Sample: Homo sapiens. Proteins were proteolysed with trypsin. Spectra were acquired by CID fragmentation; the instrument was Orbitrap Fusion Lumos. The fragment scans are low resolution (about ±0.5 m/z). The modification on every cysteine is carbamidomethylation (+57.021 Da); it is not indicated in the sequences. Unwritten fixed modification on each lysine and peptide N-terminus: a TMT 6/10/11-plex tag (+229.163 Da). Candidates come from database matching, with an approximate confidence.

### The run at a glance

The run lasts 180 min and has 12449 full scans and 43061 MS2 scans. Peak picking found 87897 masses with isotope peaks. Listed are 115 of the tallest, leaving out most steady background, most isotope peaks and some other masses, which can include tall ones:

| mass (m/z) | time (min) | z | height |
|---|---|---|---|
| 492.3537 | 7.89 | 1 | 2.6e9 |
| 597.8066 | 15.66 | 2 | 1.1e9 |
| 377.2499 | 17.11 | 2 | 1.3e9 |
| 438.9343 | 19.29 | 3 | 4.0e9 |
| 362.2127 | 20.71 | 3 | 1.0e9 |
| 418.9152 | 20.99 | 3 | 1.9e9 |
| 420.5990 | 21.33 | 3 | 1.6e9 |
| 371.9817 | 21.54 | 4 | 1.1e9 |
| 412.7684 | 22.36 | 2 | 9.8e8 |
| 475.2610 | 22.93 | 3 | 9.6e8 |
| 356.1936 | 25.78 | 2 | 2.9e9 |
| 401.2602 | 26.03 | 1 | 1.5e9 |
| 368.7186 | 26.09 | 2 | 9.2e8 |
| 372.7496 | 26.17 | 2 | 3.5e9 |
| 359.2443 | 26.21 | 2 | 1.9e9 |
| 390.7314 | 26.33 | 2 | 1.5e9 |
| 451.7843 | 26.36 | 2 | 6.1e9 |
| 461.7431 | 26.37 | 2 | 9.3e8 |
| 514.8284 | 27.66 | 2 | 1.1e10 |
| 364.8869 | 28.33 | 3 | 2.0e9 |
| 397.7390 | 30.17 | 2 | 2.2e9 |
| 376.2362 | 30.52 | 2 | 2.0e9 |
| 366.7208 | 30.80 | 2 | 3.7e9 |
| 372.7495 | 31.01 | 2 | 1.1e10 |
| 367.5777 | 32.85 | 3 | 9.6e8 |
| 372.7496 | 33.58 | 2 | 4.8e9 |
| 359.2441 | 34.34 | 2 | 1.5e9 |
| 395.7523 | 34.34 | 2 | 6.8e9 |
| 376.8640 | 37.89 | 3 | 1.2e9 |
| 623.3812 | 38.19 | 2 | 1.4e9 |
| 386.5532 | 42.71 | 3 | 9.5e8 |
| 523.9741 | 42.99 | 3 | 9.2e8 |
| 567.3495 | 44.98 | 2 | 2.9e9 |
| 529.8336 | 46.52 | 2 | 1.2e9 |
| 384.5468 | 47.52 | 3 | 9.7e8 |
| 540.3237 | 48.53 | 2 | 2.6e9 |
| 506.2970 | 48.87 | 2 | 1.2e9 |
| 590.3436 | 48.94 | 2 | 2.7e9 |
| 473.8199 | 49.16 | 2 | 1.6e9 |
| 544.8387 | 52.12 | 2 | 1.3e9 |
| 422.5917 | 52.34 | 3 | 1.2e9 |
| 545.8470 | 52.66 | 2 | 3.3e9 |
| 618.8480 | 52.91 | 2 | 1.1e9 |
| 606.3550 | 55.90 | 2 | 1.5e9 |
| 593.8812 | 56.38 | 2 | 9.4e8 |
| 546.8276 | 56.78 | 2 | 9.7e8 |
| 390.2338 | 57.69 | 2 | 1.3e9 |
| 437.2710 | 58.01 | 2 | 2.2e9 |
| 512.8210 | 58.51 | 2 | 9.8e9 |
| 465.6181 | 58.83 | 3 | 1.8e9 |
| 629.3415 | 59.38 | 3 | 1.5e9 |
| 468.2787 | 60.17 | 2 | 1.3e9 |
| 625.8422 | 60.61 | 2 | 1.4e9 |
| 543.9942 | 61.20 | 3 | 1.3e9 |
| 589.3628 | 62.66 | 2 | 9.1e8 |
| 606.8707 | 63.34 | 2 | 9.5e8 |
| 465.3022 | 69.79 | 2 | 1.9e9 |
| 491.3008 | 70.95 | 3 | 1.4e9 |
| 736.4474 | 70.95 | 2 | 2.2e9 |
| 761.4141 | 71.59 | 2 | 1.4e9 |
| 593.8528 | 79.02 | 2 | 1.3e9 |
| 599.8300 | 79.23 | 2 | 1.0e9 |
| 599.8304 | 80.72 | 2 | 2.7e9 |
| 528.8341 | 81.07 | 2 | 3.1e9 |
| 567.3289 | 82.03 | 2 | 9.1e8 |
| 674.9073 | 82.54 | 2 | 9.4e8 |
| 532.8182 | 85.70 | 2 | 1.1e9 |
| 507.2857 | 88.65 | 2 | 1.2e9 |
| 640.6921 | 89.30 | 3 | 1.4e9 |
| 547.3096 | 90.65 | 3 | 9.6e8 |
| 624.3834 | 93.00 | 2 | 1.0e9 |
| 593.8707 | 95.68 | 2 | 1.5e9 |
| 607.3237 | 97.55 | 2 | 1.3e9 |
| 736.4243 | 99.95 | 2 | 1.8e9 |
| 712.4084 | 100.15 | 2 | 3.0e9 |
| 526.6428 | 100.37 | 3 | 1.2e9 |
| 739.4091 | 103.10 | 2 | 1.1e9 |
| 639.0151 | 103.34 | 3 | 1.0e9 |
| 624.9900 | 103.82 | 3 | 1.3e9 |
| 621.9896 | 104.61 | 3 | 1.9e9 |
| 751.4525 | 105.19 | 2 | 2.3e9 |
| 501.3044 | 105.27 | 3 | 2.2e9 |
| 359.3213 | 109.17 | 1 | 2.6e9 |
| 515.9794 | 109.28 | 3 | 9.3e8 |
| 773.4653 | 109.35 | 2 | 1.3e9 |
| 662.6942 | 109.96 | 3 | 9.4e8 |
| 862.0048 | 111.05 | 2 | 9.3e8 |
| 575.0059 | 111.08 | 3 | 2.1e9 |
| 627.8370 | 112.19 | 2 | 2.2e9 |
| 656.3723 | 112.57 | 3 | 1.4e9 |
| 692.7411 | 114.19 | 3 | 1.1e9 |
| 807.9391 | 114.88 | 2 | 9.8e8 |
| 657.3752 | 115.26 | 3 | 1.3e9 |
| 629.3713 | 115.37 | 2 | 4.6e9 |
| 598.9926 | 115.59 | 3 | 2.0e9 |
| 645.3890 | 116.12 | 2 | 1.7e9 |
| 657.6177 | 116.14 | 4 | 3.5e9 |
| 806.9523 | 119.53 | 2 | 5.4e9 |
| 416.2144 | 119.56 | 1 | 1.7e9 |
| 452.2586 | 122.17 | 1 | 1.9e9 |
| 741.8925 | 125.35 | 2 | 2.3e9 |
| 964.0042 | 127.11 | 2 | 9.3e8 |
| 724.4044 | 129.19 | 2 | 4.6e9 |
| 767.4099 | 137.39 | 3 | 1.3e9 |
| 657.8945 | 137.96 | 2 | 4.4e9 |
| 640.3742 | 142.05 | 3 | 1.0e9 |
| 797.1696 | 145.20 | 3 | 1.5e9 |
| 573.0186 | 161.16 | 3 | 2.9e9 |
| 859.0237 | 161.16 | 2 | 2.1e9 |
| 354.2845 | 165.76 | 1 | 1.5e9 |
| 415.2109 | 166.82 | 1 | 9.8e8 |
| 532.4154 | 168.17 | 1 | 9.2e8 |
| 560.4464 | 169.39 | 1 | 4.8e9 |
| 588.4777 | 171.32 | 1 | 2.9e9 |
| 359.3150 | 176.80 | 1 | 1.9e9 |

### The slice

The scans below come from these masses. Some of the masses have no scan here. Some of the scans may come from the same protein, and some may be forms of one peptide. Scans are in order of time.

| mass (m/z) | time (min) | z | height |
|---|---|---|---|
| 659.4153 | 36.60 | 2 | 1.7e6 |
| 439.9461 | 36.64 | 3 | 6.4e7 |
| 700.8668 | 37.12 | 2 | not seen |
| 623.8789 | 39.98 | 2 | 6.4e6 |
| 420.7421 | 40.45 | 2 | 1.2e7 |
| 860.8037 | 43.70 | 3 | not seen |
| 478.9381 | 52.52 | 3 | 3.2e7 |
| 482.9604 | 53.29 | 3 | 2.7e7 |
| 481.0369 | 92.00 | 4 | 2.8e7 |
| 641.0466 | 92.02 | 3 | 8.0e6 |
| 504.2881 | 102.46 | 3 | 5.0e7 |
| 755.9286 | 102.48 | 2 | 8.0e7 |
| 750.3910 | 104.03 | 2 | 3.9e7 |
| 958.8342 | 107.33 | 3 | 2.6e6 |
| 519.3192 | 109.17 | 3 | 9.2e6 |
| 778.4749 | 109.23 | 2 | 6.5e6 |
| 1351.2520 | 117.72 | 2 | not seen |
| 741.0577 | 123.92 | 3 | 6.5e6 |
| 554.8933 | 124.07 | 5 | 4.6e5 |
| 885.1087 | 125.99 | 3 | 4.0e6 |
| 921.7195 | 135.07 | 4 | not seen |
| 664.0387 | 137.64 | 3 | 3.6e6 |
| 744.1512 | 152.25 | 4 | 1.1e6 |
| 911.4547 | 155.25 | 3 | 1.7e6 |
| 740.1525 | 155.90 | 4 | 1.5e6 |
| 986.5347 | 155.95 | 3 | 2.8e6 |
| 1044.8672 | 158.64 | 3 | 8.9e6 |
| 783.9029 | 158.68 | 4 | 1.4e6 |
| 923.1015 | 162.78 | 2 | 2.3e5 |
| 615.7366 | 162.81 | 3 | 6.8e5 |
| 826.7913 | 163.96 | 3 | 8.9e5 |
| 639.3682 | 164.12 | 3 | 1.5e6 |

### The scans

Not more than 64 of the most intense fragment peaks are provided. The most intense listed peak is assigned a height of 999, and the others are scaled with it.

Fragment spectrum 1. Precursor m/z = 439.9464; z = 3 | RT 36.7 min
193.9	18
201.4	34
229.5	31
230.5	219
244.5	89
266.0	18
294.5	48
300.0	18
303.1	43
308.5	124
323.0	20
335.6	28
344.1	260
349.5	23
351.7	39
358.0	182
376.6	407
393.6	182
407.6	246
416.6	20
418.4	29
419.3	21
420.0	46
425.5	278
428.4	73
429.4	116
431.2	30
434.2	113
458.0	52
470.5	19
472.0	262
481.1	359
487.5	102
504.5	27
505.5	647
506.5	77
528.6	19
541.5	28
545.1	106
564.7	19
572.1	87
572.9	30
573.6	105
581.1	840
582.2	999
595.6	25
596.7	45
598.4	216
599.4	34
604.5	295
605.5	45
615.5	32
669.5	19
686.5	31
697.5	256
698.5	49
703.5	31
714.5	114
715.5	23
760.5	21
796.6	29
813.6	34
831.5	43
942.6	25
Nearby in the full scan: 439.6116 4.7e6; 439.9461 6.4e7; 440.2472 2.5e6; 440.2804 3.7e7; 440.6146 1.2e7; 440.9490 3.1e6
Interpreted peaks: 505.5: y2, 376.6: y1, 604.5: y3, 472.0: b7^2+, 407.6: b6^2+ or y6-18^2+, 358.0: b5^2+, 308.5: b4^2+, 714.5: b5, 434.2: precursor-18^3+, 487.5: b2, 244.5: b2^2+, 506.5: y2 13C, 605.5: y3 13C, 615.5: b4, 703.5: y4, 541.5: b3-17, 715.5: b5 13C, 760.5: y5, 416.6: y6^2+
Proposed peptide: RTAGVVEK [almost certain, 99%]

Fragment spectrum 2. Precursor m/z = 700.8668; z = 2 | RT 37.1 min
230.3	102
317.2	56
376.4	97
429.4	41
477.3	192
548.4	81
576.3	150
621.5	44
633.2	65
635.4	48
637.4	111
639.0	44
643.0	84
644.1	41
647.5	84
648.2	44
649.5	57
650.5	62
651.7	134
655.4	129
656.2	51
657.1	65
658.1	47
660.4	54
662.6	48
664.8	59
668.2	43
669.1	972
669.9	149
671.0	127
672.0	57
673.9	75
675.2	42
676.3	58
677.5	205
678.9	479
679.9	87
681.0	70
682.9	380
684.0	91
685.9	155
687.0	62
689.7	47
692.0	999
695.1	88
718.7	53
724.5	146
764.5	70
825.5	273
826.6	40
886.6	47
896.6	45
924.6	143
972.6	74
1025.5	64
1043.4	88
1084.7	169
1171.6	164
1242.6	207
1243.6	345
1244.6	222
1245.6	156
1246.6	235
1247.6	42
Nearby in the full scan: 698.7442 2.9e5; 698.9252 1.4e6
Interpreted peaks: 692.0: precursor-18^2+, 825.5: y5, 677.5: b4, 477.3: b2 or y2, 1084.7: y7, 576.3: b3, 724.5: y4, 924.6: y6, 637.4: y3, 376.4: y1, 548.4: a3, 764.5: b5, 1025.5: b7, 649.5: a4, 317.2: b1, 660.4: b4-17, 896.6: a6, 826.6: y5 13C
Proposed peptide: SCVTSCTK [almost certain, 99%]

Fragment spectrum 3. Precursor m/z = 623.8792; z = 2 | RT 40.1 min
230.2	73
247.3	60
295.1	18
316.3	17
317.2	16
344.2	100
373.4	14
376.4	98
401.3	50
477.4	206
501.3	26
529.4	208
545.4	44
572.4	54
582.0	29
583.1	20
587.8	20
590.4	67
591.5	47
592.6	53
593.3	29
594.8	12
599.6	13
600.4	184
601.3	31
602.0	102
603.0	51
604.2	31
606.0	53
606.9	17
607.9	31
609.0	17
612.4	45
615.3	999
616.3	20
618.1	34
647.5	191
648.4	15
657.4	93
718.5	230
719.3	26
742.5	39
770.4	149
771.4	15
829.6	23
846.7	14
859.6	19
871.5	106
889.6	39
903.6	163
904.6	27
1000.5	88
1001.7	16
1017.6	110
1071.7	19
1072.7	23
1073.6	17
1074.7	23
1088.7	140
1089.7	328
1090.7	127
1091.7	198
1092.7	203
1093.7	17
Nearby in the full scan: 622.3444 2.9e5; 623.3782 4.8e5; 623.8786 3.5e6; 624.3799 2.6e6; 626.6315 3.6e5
Interpreted peaks: 615.3: precursor-18^2+, 718.5: y5, 529.4: b3, 477.4: y2, 647.5: y4, 600.4: b4, 903.6: y7, 770.4: b6, 871.5: b7, 344.2: b1, 376.4: y1, 657.4: b5, 590.4: y3, 401.3: b2, 742.5: a6, 601.3: b4 13C, 904.6: y7 13C, 719.3: y5 13C, 501.3: a3, 829.6: y6-17, 648.4: y4 13C, 771.4: b6 13C
Proposed peptide: NGQAGITK [almost certain, 99%]

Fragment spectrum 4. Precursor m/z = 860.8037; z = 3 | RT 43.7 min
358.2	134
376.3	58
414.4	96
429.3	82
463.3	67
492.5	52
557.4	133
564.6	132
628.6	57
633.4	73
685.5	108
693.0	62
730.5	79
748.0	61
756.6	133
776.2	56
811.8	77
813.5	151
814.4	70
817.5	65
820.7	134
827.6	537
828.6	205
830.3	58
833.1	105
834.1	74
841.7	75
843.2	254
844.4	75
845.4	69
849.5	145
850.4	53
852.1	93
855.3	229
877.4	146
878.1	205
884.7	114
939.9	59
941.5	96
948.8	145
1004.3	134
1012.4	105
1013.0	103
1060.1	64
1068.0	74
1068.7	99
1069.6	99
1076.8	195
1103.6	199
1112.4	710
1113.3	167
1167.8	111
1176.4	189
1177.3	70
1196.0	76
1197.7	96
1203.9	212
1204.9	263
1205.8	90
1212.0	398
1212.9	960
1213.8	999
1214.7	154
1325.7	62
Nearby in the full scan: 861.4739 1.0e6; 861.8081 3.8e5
Interpreted peaks: 1112.4: y18^2+, 827.6: y6, 828.6: y6 13C, 1076.8: y17^2+, 813.5: b5, 877.4: b13^2+, 948.8: y15^2+, 820.7: y13^2+, 358.2: b1, 557.4: b3, 564.6: y9^2+, 884.7: y14^2+, 685.5: b4, 1012.4: y16^2+, 1069.6: b7, 414.4: y6^2+, 941.5: b6, 1197.7: b8, 429.3: b2, 730.5: y5, 633.4: y4, 814.4: b5 13C, 463.3: y2, 1325.7: b9, 376.3: y1, 628.6: y10^2+, 492.5: y7^2+
Proposed peptide: QAQQQQQQQQGSRPPGLSK [almost certain, 99%]

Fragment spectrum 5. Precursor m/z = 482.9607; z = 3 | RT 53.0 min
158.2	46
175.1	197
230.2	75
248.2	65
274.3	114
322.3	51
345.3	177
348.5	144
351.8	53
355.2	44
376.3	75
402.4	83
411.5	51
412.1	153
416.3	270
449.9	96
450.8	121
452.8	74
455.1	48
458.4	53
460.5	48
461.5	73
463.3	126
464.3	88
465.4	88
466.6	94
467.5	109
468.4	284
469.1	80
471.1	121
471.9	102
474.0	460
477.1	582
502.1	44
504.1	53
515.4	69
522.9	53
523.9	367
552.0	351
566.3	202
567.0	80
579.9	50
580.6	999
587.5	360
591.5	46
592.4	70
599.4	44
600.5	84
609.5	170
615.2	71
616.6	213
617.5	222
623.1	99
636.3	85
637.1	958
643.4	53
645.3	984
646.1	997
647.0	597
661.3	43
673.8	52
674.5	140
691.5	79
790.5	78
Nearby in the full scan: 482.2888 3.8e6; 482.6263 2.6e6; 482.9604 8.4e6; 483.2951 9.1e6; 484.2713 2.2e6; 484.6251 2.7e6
Interpreted peaks: 580.6: b7^2+, 637.1: b8^2+, 477.1: precursor-18^3+, 523.9: b6^2+, 552.0: y8^2+, 416.3: b3^2+, 616.6: y6, 175.1: y1, 345.3: b1, 674.5: a2, 515.4: y5, 458.4: y4, 351.8: b2^2+, 158.2: y1-17
Proposed peptide: DKETGGILR [almost certain, 99%]

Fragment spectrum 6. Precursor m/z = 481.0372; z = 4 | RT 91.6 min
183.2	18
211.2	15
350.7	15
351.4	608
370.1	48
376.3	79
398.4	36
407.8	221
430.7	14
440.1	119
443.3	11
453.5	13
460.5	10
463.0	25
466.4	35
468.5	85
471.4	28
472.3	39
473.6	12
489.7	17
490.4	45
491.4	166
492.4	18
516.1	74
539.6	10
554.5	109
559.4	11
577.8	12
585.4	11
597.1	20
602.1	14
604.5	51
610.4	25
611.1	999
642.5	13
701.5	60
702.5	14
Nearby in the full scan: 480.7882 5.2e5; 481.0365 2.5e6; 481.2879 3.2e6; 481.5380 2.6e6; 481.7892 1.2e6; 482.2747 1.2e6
Interpreted peaks: 611.1: b8^2+, 351.4: y4^2+, 407.8: y5^2+ or b8^3+, 491.4: y2, 440.1: b9^3+, 554.5: b7^2+, 376.3: y1, 701.5: y4, 604.5: y3, 472.3: y6^2+, 471.4: a2, 492.4: y2 13C, 702.5: y4 13C
Proposed peptide: IRDVQHELPLDK [almost certain, 99%]

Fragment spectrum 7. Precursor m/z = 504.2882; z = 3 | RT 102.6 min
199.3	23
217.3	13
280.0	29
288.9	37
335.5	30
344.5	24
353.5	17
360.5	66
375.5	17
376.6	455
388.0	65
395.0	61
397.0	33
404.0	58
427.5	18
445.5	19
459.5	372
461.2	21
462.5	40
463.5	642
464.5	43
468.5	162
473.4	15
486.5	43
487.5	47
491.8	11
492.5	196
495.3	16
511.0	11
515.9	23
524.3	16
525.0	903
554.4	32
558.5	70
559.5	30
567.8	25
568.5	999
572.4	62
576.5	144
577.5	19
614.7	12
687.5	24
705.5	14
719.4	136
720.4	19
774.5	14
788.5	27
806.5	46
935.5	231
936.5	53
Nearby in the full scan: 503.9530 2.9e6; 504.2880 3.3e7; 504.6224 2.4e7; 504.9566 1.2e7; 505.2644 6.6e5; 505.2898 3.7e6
Interpreted peaks: 568.5: b9^2+, 525.0: b8^2+, 463.5: y2, 376.6: y1, 459.5: b7-18^2+, 935.5: b7, 468.5: b7^2+, 576.5: y3, 719.4: b5, 558.5: y3-18, 360.5: b5^2+, 572.4: b4, 404.0: b6^2+, 936.5: b7 13C, 806.5: b6, 464.5: y2 13C, 288.9: y3^2+, 397.0: y5^2+, 554.4: b4-18, 788.5: b6-18, 687.5: y4-18, 515.9: b8-18^2+, 720.4: b5 13C, 577.5: y3 13C, 705.5: y4
Proposed peptide: AAEAFSELSK [almost certain, 99%]

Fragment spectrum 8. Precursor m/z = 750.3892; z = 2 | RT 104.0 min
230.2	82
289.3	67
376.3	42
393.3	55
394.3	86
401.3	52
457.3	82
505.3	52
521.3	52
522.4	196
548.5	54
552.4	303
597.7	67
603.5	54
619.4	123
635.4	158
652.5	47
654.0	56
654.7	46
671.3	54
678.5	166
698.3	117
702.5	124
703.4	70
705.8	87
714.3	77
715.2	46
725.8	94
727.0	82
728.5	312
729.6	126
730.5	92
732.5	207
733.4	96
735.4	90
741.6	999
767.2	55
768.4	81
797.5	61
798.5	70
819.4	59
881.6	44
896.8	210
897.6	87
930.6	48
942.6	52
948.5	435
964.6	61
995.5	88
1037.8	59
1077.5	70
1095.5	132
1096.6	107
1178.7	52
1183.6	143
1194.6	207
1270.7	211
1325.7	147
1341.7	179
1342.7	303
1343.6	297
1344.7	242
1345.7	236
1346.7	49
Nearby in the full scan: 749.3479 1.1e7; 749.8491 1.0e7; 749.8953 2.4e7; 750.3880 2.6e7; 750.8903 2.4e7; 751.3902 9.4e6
Interpreted peaks: 741.6: precursor-18^2+, 948.5: b7, 552.4: y4, 1194.6: b9, 732.5: b5, 1325.7: b10, 1183.6: y10, 1095.5: b8, 619.4: b4, 1096.6: y9, 733.4: b5 13C, 995.5: y8, 768.4: y6, 1077.5: b8-18, 819.4: b6, 505.3: b3, 930.6: b7-18, 881.6: y7, 376.3: a2
Proposed peptide: SSTNLSEFVMR [almost certain, 99%]

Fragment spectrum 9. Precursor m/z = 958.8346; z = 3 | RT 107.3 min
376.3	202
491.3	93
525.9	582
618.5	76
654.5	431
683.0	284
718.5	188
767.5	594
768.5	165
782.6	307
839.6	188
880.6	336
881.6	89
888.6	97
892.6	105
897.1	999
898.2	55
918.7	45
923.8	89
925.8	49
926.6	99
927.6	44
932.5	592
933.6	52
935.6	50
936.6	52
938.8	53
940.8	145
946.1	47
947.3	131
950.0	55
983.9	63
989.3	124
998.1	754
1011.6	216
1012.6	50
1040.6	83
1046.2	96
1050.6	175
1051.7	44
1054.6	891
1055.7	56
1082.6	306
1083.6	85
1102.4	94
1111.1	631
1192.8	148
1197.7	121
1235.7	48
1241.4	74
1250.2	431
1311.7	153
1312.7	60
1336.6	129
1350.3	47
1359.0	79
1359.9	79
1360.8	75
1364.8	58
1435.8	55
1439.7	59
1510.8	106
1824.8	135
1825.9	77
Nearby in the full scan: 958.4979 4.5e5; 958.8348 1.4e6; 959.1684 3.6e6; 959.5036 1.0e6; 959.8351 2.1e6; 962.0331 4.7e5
Interpreted peaks: 897.1: b12^2+, 1054.6: b15^2+, 998.1: b14^2+, 1111.1: b16^2+, 767.5: y4, 932.5: b13^2+, 525.9: b5^2+, 1250.2: b18^2+, 654.5: y3, 880.6: y5, 782.6: b10^2+, 1082.6: y7, 683.0: b8^2+, 1011.6: y6, 376.3: y1, 839.6: b11^2+, 718.5: b9^2+, 1050.6: b5, 768.5: y4 13C, 1311.7: y9, 1192.8: b17^2+, 1824.8: y14, 989.3: b14-18^2+, 1197.7: y8, 1510.8: y11, 1102.4: b16-18^2+, 491.3: y2, 923.8: b13-18^2+, 881.6: y5 13C, 1083.6: y7 13C, 1825.9: y14 13C, 618.5: b7^2+, 1241.4: b18-18^2+, 1312.7: y9 13C, 1439.7: y10, 1364.8: b8, 1435.8: b9, 935.6: b4, 1012.6: y6 13C, 1235.7: b7, 1051.7: b5 13C
Proposed peptide: KGQYDGQEAQNDAMILYDK [almost certain, 99%]

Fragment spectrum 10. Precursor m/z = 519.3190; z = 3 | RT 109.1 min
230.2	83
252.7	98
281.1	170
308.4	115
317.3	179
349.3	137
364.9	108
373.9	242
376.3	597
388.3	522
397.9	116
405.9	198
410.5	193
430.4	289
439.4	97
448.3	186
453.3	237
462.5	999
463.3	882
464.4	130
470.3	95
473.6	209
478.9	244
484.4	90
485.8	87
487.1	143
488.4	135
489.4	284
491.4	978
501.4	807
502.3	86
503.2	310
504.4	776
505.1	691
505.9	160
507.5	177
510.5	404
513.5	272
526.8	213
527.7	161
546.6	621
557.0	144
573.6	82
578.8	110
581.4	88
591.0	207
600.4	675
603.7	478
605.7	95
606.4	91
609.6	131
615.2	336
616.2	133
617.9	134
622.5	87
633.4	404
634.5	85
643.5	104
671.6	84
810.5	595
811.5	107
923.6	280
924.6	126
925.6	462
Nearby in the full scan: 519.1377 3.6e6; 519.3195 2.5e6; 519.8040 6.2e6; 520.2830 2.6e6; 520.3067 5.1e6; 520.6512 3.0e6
Interpreted peaks: 462.5: b6^2+, 504.4: y2, 600.4: b3, 376.3: y1, 810.5: b5, 633.4: y3, 430.4: y5^2+, 923.6: b6, 513.5: precursor-18^3+, 478.9: y6^2+, 373.9: y4^2+, 453.3: b6-18^2+, 405.9: b5^2+, 317.3: y3^2+, 349.3: b4^2+, 924.6: b6 13C, 811.5: b5 13C, 252.7: y2^2+, 634.5: y3 13C
Proposed peptide: EQIPLLEQK [almost certain, 99%]

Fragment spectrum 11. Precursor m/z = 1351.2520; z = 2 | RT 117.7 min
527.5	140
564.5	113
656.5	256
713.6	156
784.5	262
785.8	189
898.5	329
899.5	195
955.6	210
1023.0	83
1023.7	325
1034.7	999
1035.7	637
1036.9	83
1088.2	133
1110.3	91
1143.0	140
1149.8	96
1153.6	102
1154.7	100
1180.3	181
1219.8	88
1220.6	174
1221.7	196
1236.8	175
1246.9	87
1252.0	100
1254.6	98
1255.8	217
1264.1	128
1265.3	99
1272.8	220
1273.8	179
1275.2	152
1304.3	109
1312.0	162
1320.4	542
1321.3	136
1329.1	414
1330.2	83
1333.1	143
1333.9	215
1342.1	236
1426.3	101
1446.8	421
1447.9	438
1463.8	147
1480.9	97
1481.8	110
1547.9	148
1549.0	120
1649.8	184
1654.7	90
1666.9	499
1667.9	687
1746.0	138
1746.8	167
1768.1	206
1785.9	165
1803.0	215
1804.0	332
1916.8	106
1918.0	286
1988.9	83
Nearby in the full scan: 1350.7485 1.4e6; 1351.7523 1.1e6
Interpreted peaks: 1034.7: y6, 1035.7: y6 13C, 1666.9: b15, 1447.9: y10 13C, 1446.8: y10, 898.5: b7, 784.5: b6, 656.5: b4, 1342.1: precursor-18^2+, 1803.0: y14, 955.6: b8, 899.5: b7 13C, 1649.8: b15-17, 1746.8: y13 13C, 1547.9: y11, 1463.8: b13-17, 527.5: b3, 1746.0: y13, 1549.0: y11 13C, 564.5: y4, 1481.8: b13 13C, 1153.6: b10, 1254.6: b11, 1480.9: b13, 1149.8: y7
Proposed peptide: IIAEGANGPTTPEADKIFLER via the M+1 peak [almost certain, 99%]

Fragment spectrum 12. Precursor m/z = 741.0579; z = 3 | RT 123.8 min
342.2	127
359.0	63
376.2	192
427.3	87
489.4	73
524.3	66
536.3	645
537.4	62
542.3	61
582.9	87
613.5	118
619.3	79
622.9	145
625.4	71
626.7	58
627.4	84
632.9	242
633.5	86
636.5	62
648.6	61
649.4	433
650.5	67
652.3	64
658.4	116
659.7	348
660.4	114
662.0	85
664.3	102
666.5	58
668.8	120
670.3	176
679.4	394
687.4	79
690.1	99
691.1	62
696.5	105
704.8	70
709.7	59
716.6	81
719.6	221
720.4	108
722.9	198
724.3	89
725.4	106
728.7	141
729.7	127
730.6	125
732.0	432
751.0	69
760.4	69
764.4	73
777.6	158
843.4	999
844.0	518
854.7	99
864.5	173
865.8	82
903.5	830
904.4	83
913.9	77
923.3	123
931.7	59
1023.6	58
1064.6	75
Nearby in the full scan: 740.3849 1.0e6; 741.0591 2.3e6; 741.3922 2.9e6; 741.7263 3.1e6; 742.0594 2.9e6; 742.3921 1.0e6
Interpreted peaks: 843.4: b13^2+, 903.5: b6, 536.3: y2, 649.4: y3, 679.4: b10^2+, 659.7: y9^2+, 722.9: b11^2+, 376.2: y1, 864.5: y5, 777.6: y4, 622.9: b9^2+, 904.4: b6 13C, 716.6: y10^2+, 489.4: y6^2+, 760.4: y4-17, 650.5: y3 13C, 537.4: y2 13C
Proposed peptide: CADLTLPEDISQLCK [almost certain, 99%]

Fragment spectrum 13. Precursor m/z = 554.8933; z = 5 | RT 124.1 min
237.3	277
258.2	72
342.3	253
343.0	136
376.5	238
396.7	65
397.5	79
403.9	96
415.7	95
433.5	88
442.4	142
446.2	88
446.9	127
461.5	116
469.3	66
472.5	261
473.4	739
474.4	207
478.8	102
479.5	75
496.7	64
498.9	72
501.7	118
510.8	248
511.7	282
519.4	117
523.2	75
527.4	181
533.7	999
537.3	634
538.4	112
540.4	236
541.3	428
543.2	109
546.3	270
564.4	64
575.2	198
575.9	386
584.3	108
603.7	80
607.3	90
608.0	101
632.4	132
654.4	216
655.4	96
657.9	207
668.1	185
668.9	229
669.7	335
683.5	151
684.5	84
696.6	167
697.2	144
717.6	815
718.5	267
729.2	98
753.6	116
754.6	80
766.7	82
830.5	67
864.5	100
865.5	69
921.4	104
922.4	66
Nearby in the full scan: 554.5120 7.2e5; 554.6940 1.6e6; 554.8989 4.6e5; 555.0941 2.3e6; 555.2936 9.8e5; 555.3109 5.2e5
Interpreted peaks: 717.6: b10^2+, 473.4: y2, 376.5: y1, 668.9: y10^2+, 474.4: y2 13C, 683.5: y4, 632.4: b3, 519.4: b2, 921.4: b5, 684.5: y4 13C, 922.4: b5 13C
Proposed peptide: ECICEVEGQVPCPSLVPLPK via the M+1 peak [highly likely, 90%]

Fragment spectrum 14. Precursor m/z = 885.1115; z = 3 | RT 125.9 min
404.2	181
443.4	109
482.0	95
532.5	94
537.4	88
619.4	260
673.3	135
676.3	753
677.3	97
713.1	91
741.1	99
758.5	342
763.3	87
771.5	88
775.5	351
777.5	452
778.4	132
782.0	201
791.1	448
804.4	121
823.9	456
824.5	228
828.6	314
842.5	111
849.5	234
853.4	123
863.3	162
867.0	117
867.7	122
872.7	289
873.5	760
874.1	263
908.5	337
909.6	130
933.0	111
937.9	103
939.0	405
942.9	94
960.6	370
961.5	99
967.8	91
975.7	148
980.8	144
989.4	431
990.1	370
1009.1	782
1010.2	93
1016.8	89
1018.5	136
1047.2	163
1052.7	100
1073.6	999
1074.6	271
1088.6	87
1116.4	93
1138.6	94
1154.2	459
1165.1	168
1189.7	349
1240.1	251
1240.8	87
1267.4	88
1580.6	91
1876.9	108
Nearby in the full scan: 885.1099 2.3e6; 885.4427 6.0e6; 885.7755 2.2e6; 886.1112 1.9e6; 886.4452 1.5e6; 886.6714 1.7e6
Interpreted peaks: 1073.6: b8, 1009.1: b17-18^2+, 873.5: b14^2+, 676.3: y7, 1154.2: b20^2+, 823.9: b13^2+, 777.5: y8, 791.1: y15^2+, 989.4: y19^2+ or b16^2+, 939.0: b15^2+, 960.6: b7, 775.5: b5, 1189.7: b21^2+, 758.5: b12^2+, 908.5: y9, 1074.6: b8 13C, 619.4: y6, 1240.1: b22^2+, 782.0: y15-18^2+, 404.2: y4, 1018.5: b17^2+, 778.4: y8 13C, 909.6: y9 13C, 1876.9: b15, 1052.7: b18-18^2+, 961.5: b7 13C, 677.3: y7 13C, 1138.6: y11, 537.4: b8^2+
Proposed peptide: GELFVGQLPSEEMVMTGSQGATR [almost certain, 99%]

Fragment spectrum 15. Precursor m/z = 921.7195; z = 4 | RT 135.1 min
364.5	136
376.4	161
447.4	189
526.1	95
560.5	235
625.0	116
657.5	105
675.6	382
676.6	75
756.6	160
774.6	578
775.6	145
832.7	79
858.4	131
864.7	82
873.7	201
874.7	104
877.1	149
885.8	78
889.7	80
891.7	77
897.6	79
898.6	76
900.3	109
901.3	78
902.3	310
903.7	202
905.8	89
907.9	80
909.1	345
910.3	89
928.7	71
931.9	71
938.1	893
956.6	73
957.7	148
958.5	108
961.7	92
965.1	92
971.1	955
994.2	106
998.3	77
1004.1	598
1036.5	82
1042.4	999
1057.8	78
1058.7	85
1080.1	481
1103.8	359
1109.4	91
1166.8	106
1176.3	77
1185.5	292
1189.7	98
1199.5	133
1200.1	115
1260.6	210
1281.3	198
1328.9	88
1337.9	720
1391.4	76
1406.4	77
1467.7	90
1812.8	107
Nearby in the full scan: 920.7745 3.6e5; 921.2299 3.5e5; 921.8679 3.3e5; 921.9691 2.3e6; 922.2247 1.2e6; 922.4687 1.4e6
Interpreted peaks: 1042.4: b26^3+, 971.1: b24^3+, 938.1: b23^3+, 1337.9: b22^2+, 1004.1: b25^3+, 774.6: y5, 1080.1: b27^3+, 675.6: y4, 1103.8: b28^3+, 909.1: y22^3+, 560.5: y3, 903.7: b6, 873.7: y6, 1281.3: b21^2+, 447.4: y2, 376.4: y1, 756.6: b5 or y5-18, 775.6: y5 13C, 1199.5: b20^2+, 625.0: y15^3+, 1166.8: y19^2+, 994.2: y16^2+, 657.5: b4, 874.7: y6 13C, 1189.7: b9, 1109.4: y18^2+, 1467.7: b11, 1328.9: b22-18^2+, 1058.7: y17^2+, 832.7: y20^3+, 885.8: b6-18, 1406.4: b23^2+, 1391.4: y23^2+, 676.6: y4 13C
Proposed peptide: EALNVFGNDYDTEDGTGVRDYIHVVDLAK [almost certain, 99%]

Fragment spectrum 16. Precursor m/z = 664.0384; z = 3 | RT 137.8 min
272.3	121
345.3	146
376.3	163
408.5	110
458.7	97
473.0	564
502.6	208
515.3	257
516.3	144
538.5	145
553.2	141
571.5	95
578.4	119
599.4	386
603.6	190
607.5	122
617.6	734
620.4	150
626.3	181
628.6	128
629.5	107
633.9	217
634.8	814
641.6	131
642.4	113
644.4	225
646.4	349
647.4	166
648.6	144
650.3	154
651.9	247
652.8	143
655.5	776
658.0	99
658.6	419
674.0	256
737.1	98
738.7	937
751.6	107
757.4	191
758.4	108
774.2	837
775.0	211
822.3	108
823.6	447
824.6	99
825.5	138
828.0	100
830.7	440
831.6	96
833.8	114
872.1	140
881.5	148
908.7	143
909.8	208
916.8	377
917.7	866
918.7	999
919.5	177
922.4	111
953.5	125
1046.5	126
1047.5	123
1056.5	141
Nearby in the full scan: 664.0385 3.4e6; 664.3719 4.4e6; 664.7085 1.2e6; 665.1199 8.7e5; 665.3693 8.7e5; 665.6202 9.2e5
Interpreted peaks: 738.7: b8^2+, 774.2: b9^2+, 617.6: b6^2+, 473.0: b4^2+, 823.6: y12^2+, 830.7: b10^2+, 515.3: y5, 674.0: b7^2+, 644.4: y6, 757.4: y7, 345.3: b1, 908.7: b12^2+, 1046.5: y9, 408.5: b3^2+, 758.4: y7 13C
Proposed peptide: DKLECELEALVGR [almost certain, 99%]

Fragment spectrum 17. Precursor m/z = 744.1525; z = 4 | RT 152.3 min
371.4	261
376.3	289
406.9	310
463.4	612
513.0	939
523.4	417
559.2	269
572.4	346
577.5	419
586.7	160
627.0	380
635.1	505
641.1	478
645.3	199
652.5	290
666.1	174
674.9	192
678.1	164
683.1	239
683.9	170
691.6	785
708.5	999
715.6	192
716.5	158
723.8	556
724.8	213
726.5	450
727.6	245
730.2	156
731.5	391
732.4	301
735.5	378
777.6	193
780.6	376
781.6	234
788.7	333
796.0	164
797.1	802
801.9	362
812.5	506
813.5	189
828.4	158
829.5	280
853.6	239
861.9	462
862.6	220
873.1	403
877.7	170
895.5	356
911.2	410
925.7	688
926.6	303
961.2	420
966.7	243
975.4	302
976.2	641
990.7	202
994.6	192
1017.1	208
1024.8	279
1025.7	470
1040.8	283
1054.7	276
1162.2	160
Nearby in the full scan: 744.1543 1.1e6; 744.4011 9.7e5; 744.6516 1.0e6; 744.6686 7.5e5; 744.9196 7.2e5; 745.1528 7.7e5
Interpreted peaks: 797.1: y11^2+, 691.6: b11^2+, 925.7: b7, 812.5: b6, 861.9: b14^2+, 523.4: y2, 911.2: y13^2+, 627.0: y8^2+, 895.5: y5, 926.6: b7 13C, 975.4: y14^2+, 652.5: y3, 376.3: y1, 1024.8: b8, 853.6: y12^2+, 990.7: b16^2+, 994.6: y6, 813.5: b6 13C, 796.0: b13-18^2+
Proposed peptide: VNINAALVEDIINLEEVNEEM[Oxidation]K [almost certain, 99%]

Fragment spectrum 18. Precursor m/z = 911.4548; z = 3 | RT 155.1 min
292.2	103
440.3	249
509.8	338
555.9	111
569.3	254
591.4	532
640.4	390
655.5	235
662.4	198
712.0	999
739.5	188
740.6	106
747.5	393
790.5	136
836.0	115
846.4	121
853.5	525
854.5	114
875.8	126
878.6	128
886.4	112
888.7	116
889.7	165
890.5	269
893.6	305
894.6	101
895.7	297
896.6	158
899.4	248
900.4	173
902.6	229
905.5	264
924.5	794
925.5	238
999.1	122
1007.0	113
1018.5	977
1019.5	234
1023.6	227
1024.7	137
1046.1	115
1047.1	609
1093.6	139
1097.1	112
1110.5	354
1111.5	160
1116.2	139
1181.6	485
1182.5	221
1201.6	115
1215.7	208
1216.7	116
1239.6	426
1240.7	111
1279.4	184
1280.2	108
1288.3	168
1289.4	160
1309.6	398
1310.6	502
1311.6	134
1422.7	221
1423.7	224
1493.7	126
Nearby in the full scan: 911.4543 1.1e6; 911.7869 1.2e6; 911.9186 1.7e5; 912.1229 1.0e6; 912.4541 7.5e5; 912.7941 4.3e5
Interpreted peaks: 712.0: b10^2+ or y13^2+, 1018.5: b7, 924.5: y8, 1047.1: b17^2+, 591.4: b8^2+, 853.5: y7, 1310.6: y12, 1181.6: b8, 1239.6: y11, 1309.6: b9, 747.5: b11^2+, 640.4: y5, 1110.5: y10, 509.8: b7^2+, 905.5: b6, 569.3: y4, 440.3: y3, 925.5: y8 13C, 1019.5: b7 13C, 1023.6: y9, 1423.7: y13, 1182.5: b8 13C, 1422.7: b10, 1215.7: b20^2+, 662.4: b4, 739.5: y6, 1111.5: y10 13C, 1024.7: y9 13C, 790.5: b5, 1311.6: y12 13C, 1493.7: b11, 846.4: b13-18^2+, 854.5: y7 13C, 1240.7: y11 13C, 555.9: y10^2+, 740.6: y6 13C
Proposed peptide: ATMEQDLYQLAESVANVAEHQR [almost certain, 99%]

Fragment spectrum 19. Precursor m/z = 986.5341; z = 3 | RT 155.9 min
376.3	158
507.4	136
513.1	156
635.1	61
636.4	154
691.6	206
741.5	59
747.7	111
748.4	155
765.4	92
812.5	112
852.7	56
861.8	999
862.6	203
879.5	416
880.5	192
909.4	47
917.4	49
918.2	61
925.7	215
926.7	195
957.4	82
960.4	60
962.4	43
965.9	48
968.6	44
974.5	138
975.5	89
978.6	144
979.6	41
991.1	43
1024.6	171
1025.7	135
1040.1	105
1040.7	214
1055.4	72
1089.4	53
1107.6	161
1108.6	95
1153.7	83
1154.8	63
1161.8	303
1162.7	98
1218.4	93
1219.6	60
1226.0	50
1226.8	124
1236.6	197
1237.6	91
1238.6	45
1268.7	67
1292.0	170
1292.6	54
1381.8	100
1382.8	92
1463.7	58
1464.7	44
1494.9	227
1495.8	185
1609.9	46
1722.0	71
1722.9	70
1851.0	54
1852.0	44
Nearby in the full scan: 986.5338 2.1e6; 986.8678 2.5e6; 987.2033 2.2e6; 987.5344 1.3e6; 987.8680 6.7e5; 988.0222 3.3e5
Compared with scan 17, the neutral mass is about 16.00 Da lighter. Shared peaks include scan 17's b6, b7, b8, b11^2+, b14^2+ and y1. Shifted by that mass: that scan's y2 to 507.4, y3 to 636.4, y5 to 879.5, y6 to 978.6.
Interpreted peaks: 861.8: b14^2+, 879.5: y5, 1161.8: b19^2+, 1494.9: b12, 925.7: b7, 691.6: b11^2+, 1236.6: y8, 880.5: y5 13C, 1495.8: b12 13C, 1024.6: b8, 1292.0: b21^2+, 1107.6: y7, 376.3: y1, 513.1: b8^2+, 748.4: y4-17 or b12^2+, 636.4: y3, 978.6: y6, 507.4: y2, 1025.7: b8 13C, 812.5: b6, 1040.1: b17^2+, 1381.8: b11, 1108.6: y7 13C, 765.4: y4, 1382.8: b11 13C, 1237.6: y8 13C, 1153.7: b9, 1722.0: b14, 1722.9: b14 13C, 1268.7: b10, 1154.8: b9 13C, 741.5: b5, 1463.7: y10, 852.7: b14-18^2+, 1851.0: b15, 1852.0: b15 13C, 1464.7: y10 13C, 979.6: y6 13C
Proposed peptide: VNINAALVEDIINLEEVNEEMK [almost certain, 99%]

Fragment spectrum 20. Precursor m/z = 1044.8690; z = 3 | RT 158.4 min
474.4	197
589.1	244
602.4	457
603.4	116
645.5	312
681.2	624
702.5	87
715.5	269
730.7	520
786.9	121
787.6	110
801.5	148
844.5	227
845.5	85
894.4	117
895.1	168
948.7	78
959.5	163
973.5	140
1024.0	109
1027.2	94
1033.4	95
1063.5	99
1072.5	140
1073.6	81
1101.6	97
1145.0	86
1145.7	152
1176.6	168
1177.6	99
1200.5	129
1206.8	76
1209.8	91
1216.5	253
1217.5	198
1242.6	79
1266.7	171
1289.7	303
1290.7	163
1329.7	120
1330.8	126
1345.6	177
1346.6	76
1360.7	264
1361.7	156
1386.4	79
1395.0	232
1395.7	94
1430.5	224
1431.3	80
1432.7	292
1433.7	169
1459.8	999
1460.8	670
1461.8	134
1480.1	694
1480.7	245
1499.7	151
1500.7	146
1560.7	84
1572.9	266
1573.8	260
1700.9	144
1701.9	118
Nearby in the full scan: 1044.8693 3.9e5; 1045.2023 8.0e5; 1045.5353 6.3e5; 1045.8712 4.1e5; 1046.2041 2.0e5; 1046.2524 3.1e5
Interpreted peaks: 1459.8: b12, 1480.1: b25^2+, 1460.8: b12 13C, 730.7: b12^2+, 602.4: y5, 645.5: b10^2+, 1289.7: b10, 1432.7: y12, 715.5: y6, 1572.9: b13, 1360.7: b11, 1573.8: b13 13C, 1216.5: y10, 1395.0: b23^2+, 844.5: y7, 1430.5: b24^2+, 1217.5: y10 13C, 474.4: y4, 1345.6: y11, 1433.7: y12 13C, 1176.6: b9, 1290.7: b10 13C, 1361.7: b11 13C, 801.5: b6, 1700.9: b14, 973.5: y8, 786.9: b13^2+, 1701.9: b14 13C, 894.4: b15^2+, 1177.6: b9 13C, 1063.5: b8, 1101.6: y9, 1209.8: b20^2+, 702.5: b5, 1145.0: b19^2+, 845.5: y7 13C, 1560.7: y13, 1242.6: y22-18^2+, 948.7: b7, 1346.6: y11 13C
Proposed peptide: SEANAVFDILAVLQSEDQEEIQEAVR [almost certain, 99%]

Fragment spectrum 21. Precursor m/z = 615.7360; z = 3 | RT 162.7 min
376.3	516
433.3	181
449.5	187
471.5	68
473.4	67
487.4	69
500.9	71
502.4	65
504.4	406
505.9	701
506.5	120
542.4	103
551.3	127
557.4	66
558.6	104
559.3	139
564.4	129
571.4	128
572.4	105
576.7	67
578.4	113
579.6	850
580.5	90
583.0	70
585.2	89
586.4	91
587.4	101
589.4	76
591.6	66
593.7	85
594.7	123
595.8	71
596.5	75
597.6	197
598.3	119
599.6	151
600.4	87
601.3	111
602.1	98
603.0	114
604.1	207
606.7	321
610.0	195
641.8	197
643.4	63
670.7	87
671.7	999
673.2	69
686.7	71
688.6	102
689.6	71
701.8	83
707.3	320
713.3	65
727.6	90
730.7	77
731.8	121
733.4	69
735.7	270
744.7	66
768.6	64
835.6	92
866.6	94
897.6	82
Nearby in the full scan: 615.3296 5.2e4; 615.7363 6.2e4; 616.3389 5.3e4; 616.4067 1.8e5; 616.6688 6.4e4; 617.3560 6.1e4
Interpreted peaks: 671.7: b11^2+, 579.6: b9^2+, 505.9: b8^2+, 376.3: y1, 504.4: y2, 735.7: b12^2+, 610.0: precursor-18^3+, 449.5: b7^2+, 688.6: y4, 835.6: y5, 897.6: b7, 713.3: b5
Proposed peptide: SLVALALIFAIQK [almost certain, 99%]

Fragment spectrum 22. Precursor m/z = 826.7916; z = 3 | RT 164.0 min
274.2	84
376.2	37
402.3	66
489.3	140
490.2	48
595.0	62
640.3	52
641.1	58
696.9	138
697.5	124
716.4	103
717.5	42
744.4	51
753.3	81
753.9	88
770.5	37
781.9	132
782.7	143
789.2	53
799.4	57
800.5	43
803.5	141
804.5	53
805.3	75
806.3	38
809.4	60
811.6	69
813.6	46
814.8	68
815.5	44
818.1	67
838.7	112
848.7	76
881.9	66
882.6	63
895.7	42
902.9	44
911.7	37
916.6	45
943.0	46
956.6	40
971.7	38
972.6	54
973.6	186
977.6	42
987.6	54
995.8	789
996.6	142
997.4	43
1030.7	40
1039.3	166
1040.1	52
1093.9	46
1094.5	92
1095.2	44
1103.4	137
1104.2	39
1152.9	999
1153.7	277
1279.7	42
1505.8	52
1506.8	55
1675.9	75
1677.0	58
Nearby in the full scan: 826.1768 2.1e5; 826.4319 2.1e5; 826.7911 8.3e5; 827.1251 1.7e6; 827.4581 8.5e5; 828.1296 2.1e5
Interpreted peaks: 1152.9: b19^2+, 995.8: b16^2+, 973.6: y9, 1039.3: b17^2+, 803.5: y7, 489.3: y4, 696.9: b10^2+, 1103.4: b18^2+, 781.9: b12^2+, 838.7: b13^2+, 716.4: y6, 1094.5: b18-18^2+ or b18-17^2+, 274.2: y2, 753.3: b11^2+, 1675.9: b13, 402.3: y3, 1677.0: b13 13C, 1506.8: y13, 972.6: b7, 804.5: y7 13C, 1505.8: b11, 490.2: y4 13C, 916.6: y8, 1279.7: b9, 717.5: y6 13C, 956.6: y9-17, 911.7: y16^2+
Proposed peptide: SNILDSICFLLGISNLSQVR [almost certain, 99%]

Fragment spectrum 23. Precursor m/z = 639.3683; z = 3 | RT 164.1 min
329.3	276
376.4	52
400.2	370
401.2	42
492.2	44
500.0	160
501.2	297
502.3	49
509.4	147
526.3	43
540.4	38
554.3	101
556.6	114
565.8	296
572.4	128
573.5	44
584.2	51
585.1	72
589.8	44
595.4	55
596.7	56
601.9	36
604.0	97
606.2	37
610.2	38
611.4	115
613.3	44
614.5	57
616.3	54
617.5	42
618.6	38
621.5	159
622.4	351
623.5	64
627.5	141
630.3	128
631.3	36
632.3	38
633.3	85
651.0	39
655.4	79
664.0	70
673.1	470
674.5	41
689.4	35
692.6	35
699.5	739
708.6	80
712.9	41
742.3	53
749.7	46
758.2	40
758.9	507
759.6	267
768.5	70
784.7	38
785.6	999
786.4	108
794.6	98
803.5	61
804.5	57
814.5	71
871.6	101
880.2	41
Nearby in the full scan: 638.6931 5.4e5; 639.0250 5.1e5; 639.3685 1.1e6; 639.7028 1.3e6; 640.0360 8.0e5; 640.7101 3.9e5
Interpreted peaks: 785.6: b13-18^2+, 699.5: b11-18^2+, 758.9: b12^2+, 673.1: b10^2+ or y7, 400.2: y4, 622.4: b9^2+, 501.2: y5, 565.8: b8^2+, 329.3: y3, 572.4: y6 or y11^2+, 554.3: y6-18, 871.6: b15^2+, 794.6: b13^2+, 708.6: b11^2+, 502.3: y5 13C, 401.2: y4 13C
Proposed peptide: MLVEAIMLLTATAPGR [highly likely, 90%]

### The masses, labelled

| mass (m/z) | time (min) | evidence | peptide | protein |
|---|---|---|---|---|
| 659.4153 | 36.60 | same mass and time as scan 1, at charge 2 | RTAGVVEK | SURF6 |
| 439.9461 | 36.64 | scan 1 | RTAGVVEK | SURF6 |
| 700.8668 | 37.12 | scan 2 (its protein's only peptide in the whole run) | SCVTSCTK | ETAA1 (rests on one peptide) |
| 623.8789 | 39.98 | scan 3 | NGQAGITK | SMC2 |
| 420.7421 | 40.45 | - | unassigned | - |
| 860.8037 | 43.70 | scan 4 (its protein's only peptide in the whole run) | QAQQQQQQQQGSRPPGLSK | MGA (rests on one peptide) |
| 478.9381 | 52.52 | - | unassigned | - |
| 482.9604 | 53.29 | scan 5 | DKETGGILR | SMC2 |
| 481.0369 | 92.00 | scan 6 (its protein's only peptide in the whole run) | IRDVQHELPLDK | NDUFAF1 (rests on one peptide) |
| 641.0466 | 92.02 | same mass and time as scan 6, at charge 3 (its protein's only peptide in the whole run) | IRDVQHELPLDK | NDUFAF1 (rests on one peptide) |
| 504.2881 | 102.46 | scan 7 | AAEAFSELSK | EPS8 |
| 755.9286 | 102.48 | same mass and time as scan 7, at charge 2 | AAEAFSELSK | EPS8 |
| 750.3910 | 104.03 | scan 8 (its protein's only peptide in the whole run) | SSTNLSEFVMR | FASTKD5 (rests on one peptide) |
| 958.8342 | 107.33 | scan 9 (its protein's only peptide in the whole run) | KGQYDGQEAQNDAMILYDK | AKAP10 (rests on one peptide) |
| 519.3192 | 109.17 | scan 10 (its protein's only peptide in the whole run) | EQIPLLEQK | MMAA (rests on one peptide) |
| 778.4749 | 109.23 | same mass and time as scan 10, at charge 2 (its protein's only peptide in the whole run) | EQIPLLEQK | MMAA (rests on one peptide) |
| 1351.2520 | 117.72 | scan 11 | IIAEGANGPTTPEADKIFLER via the M+1 peak | GLUD1 (or a close relative) |
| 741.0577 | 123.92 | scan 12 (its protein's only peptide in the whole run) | CADLTLPEDISQLCK | TBCK (rests on one peptide) |
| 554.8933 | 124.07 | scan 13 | ECICEVEGQVPCPSLVPLPK via the M+1 peak | MRPS25 |
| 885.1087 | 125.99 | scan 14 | GELFVGQLPSEEMVMTGSQGATR | NOC4L |
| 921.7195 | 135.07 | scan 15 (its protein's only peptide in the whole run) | EALNVFGNDYDTEDGTGVRDYIHVVDLAK | GALE (rests on one peptide) |
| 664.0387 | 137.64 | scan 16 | DKLECELEALVGR | CEP57 |
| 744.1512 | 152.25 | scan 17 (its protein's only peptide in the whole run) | VNINAALVEDIINLEEVNEEM[Oxidation]K | MRRF (rests on one peptide) |
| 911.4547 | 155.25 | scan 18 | ATMEQDLYQLAESVANVAEHQR | EPS8 |
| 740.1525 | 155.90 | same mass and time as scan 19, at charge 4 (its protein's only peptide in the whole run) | VNINAALVEDIINLEEVNEEMK | MRRF (rests on one peptide) |
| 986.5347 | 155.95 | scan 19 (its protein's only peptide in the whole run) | VNINAALVEDIINLEEVNEEMK | MRRF (rests on one peptide) |
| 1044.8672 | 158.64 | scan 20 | SEANAVFDILAVLQSEDQEEIQEAVR | NOC4L |
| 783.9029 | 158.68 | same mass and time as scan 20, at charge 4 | SEANAVFDILAVLQSEDQEEIQEAVR | NOC4L |
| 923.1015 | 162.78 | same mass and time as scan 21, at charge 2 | SLVALALIFAIQK | SMC3 |
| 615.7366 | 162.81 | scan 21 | SLVALALIFAIQK | SMC3 |
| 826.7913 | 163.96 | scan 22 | SNILDSICFLLGISNLSQVR | SMC2 |
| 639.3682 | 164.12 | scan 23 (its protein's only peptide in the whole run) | MLVEAIMLLTATAPGR | HGH1 (rests on one peptide) |

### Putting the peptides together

- Scans 3, 5 and 22: 3 peptides of Structural maintenance of chromosomes protein 2 (SMC2, O95347). These scans cover residues 39-58, 69-76 and 289-297 of its 1197 residues.
- Scans 7 and 18: 2 peptides of Epidermal growth factor receptor kinase substrate 8 (EPS8, Q12929). These scans cover residues 290-299 and 447-468 of its 822 residues.
- Scans 14 and 20: 2 peptides of Nucleolar complex protein 4 homolog (NOC4L, Q9BVI4). These scans cover residues 26-51 and 64-86 of its 516 residues.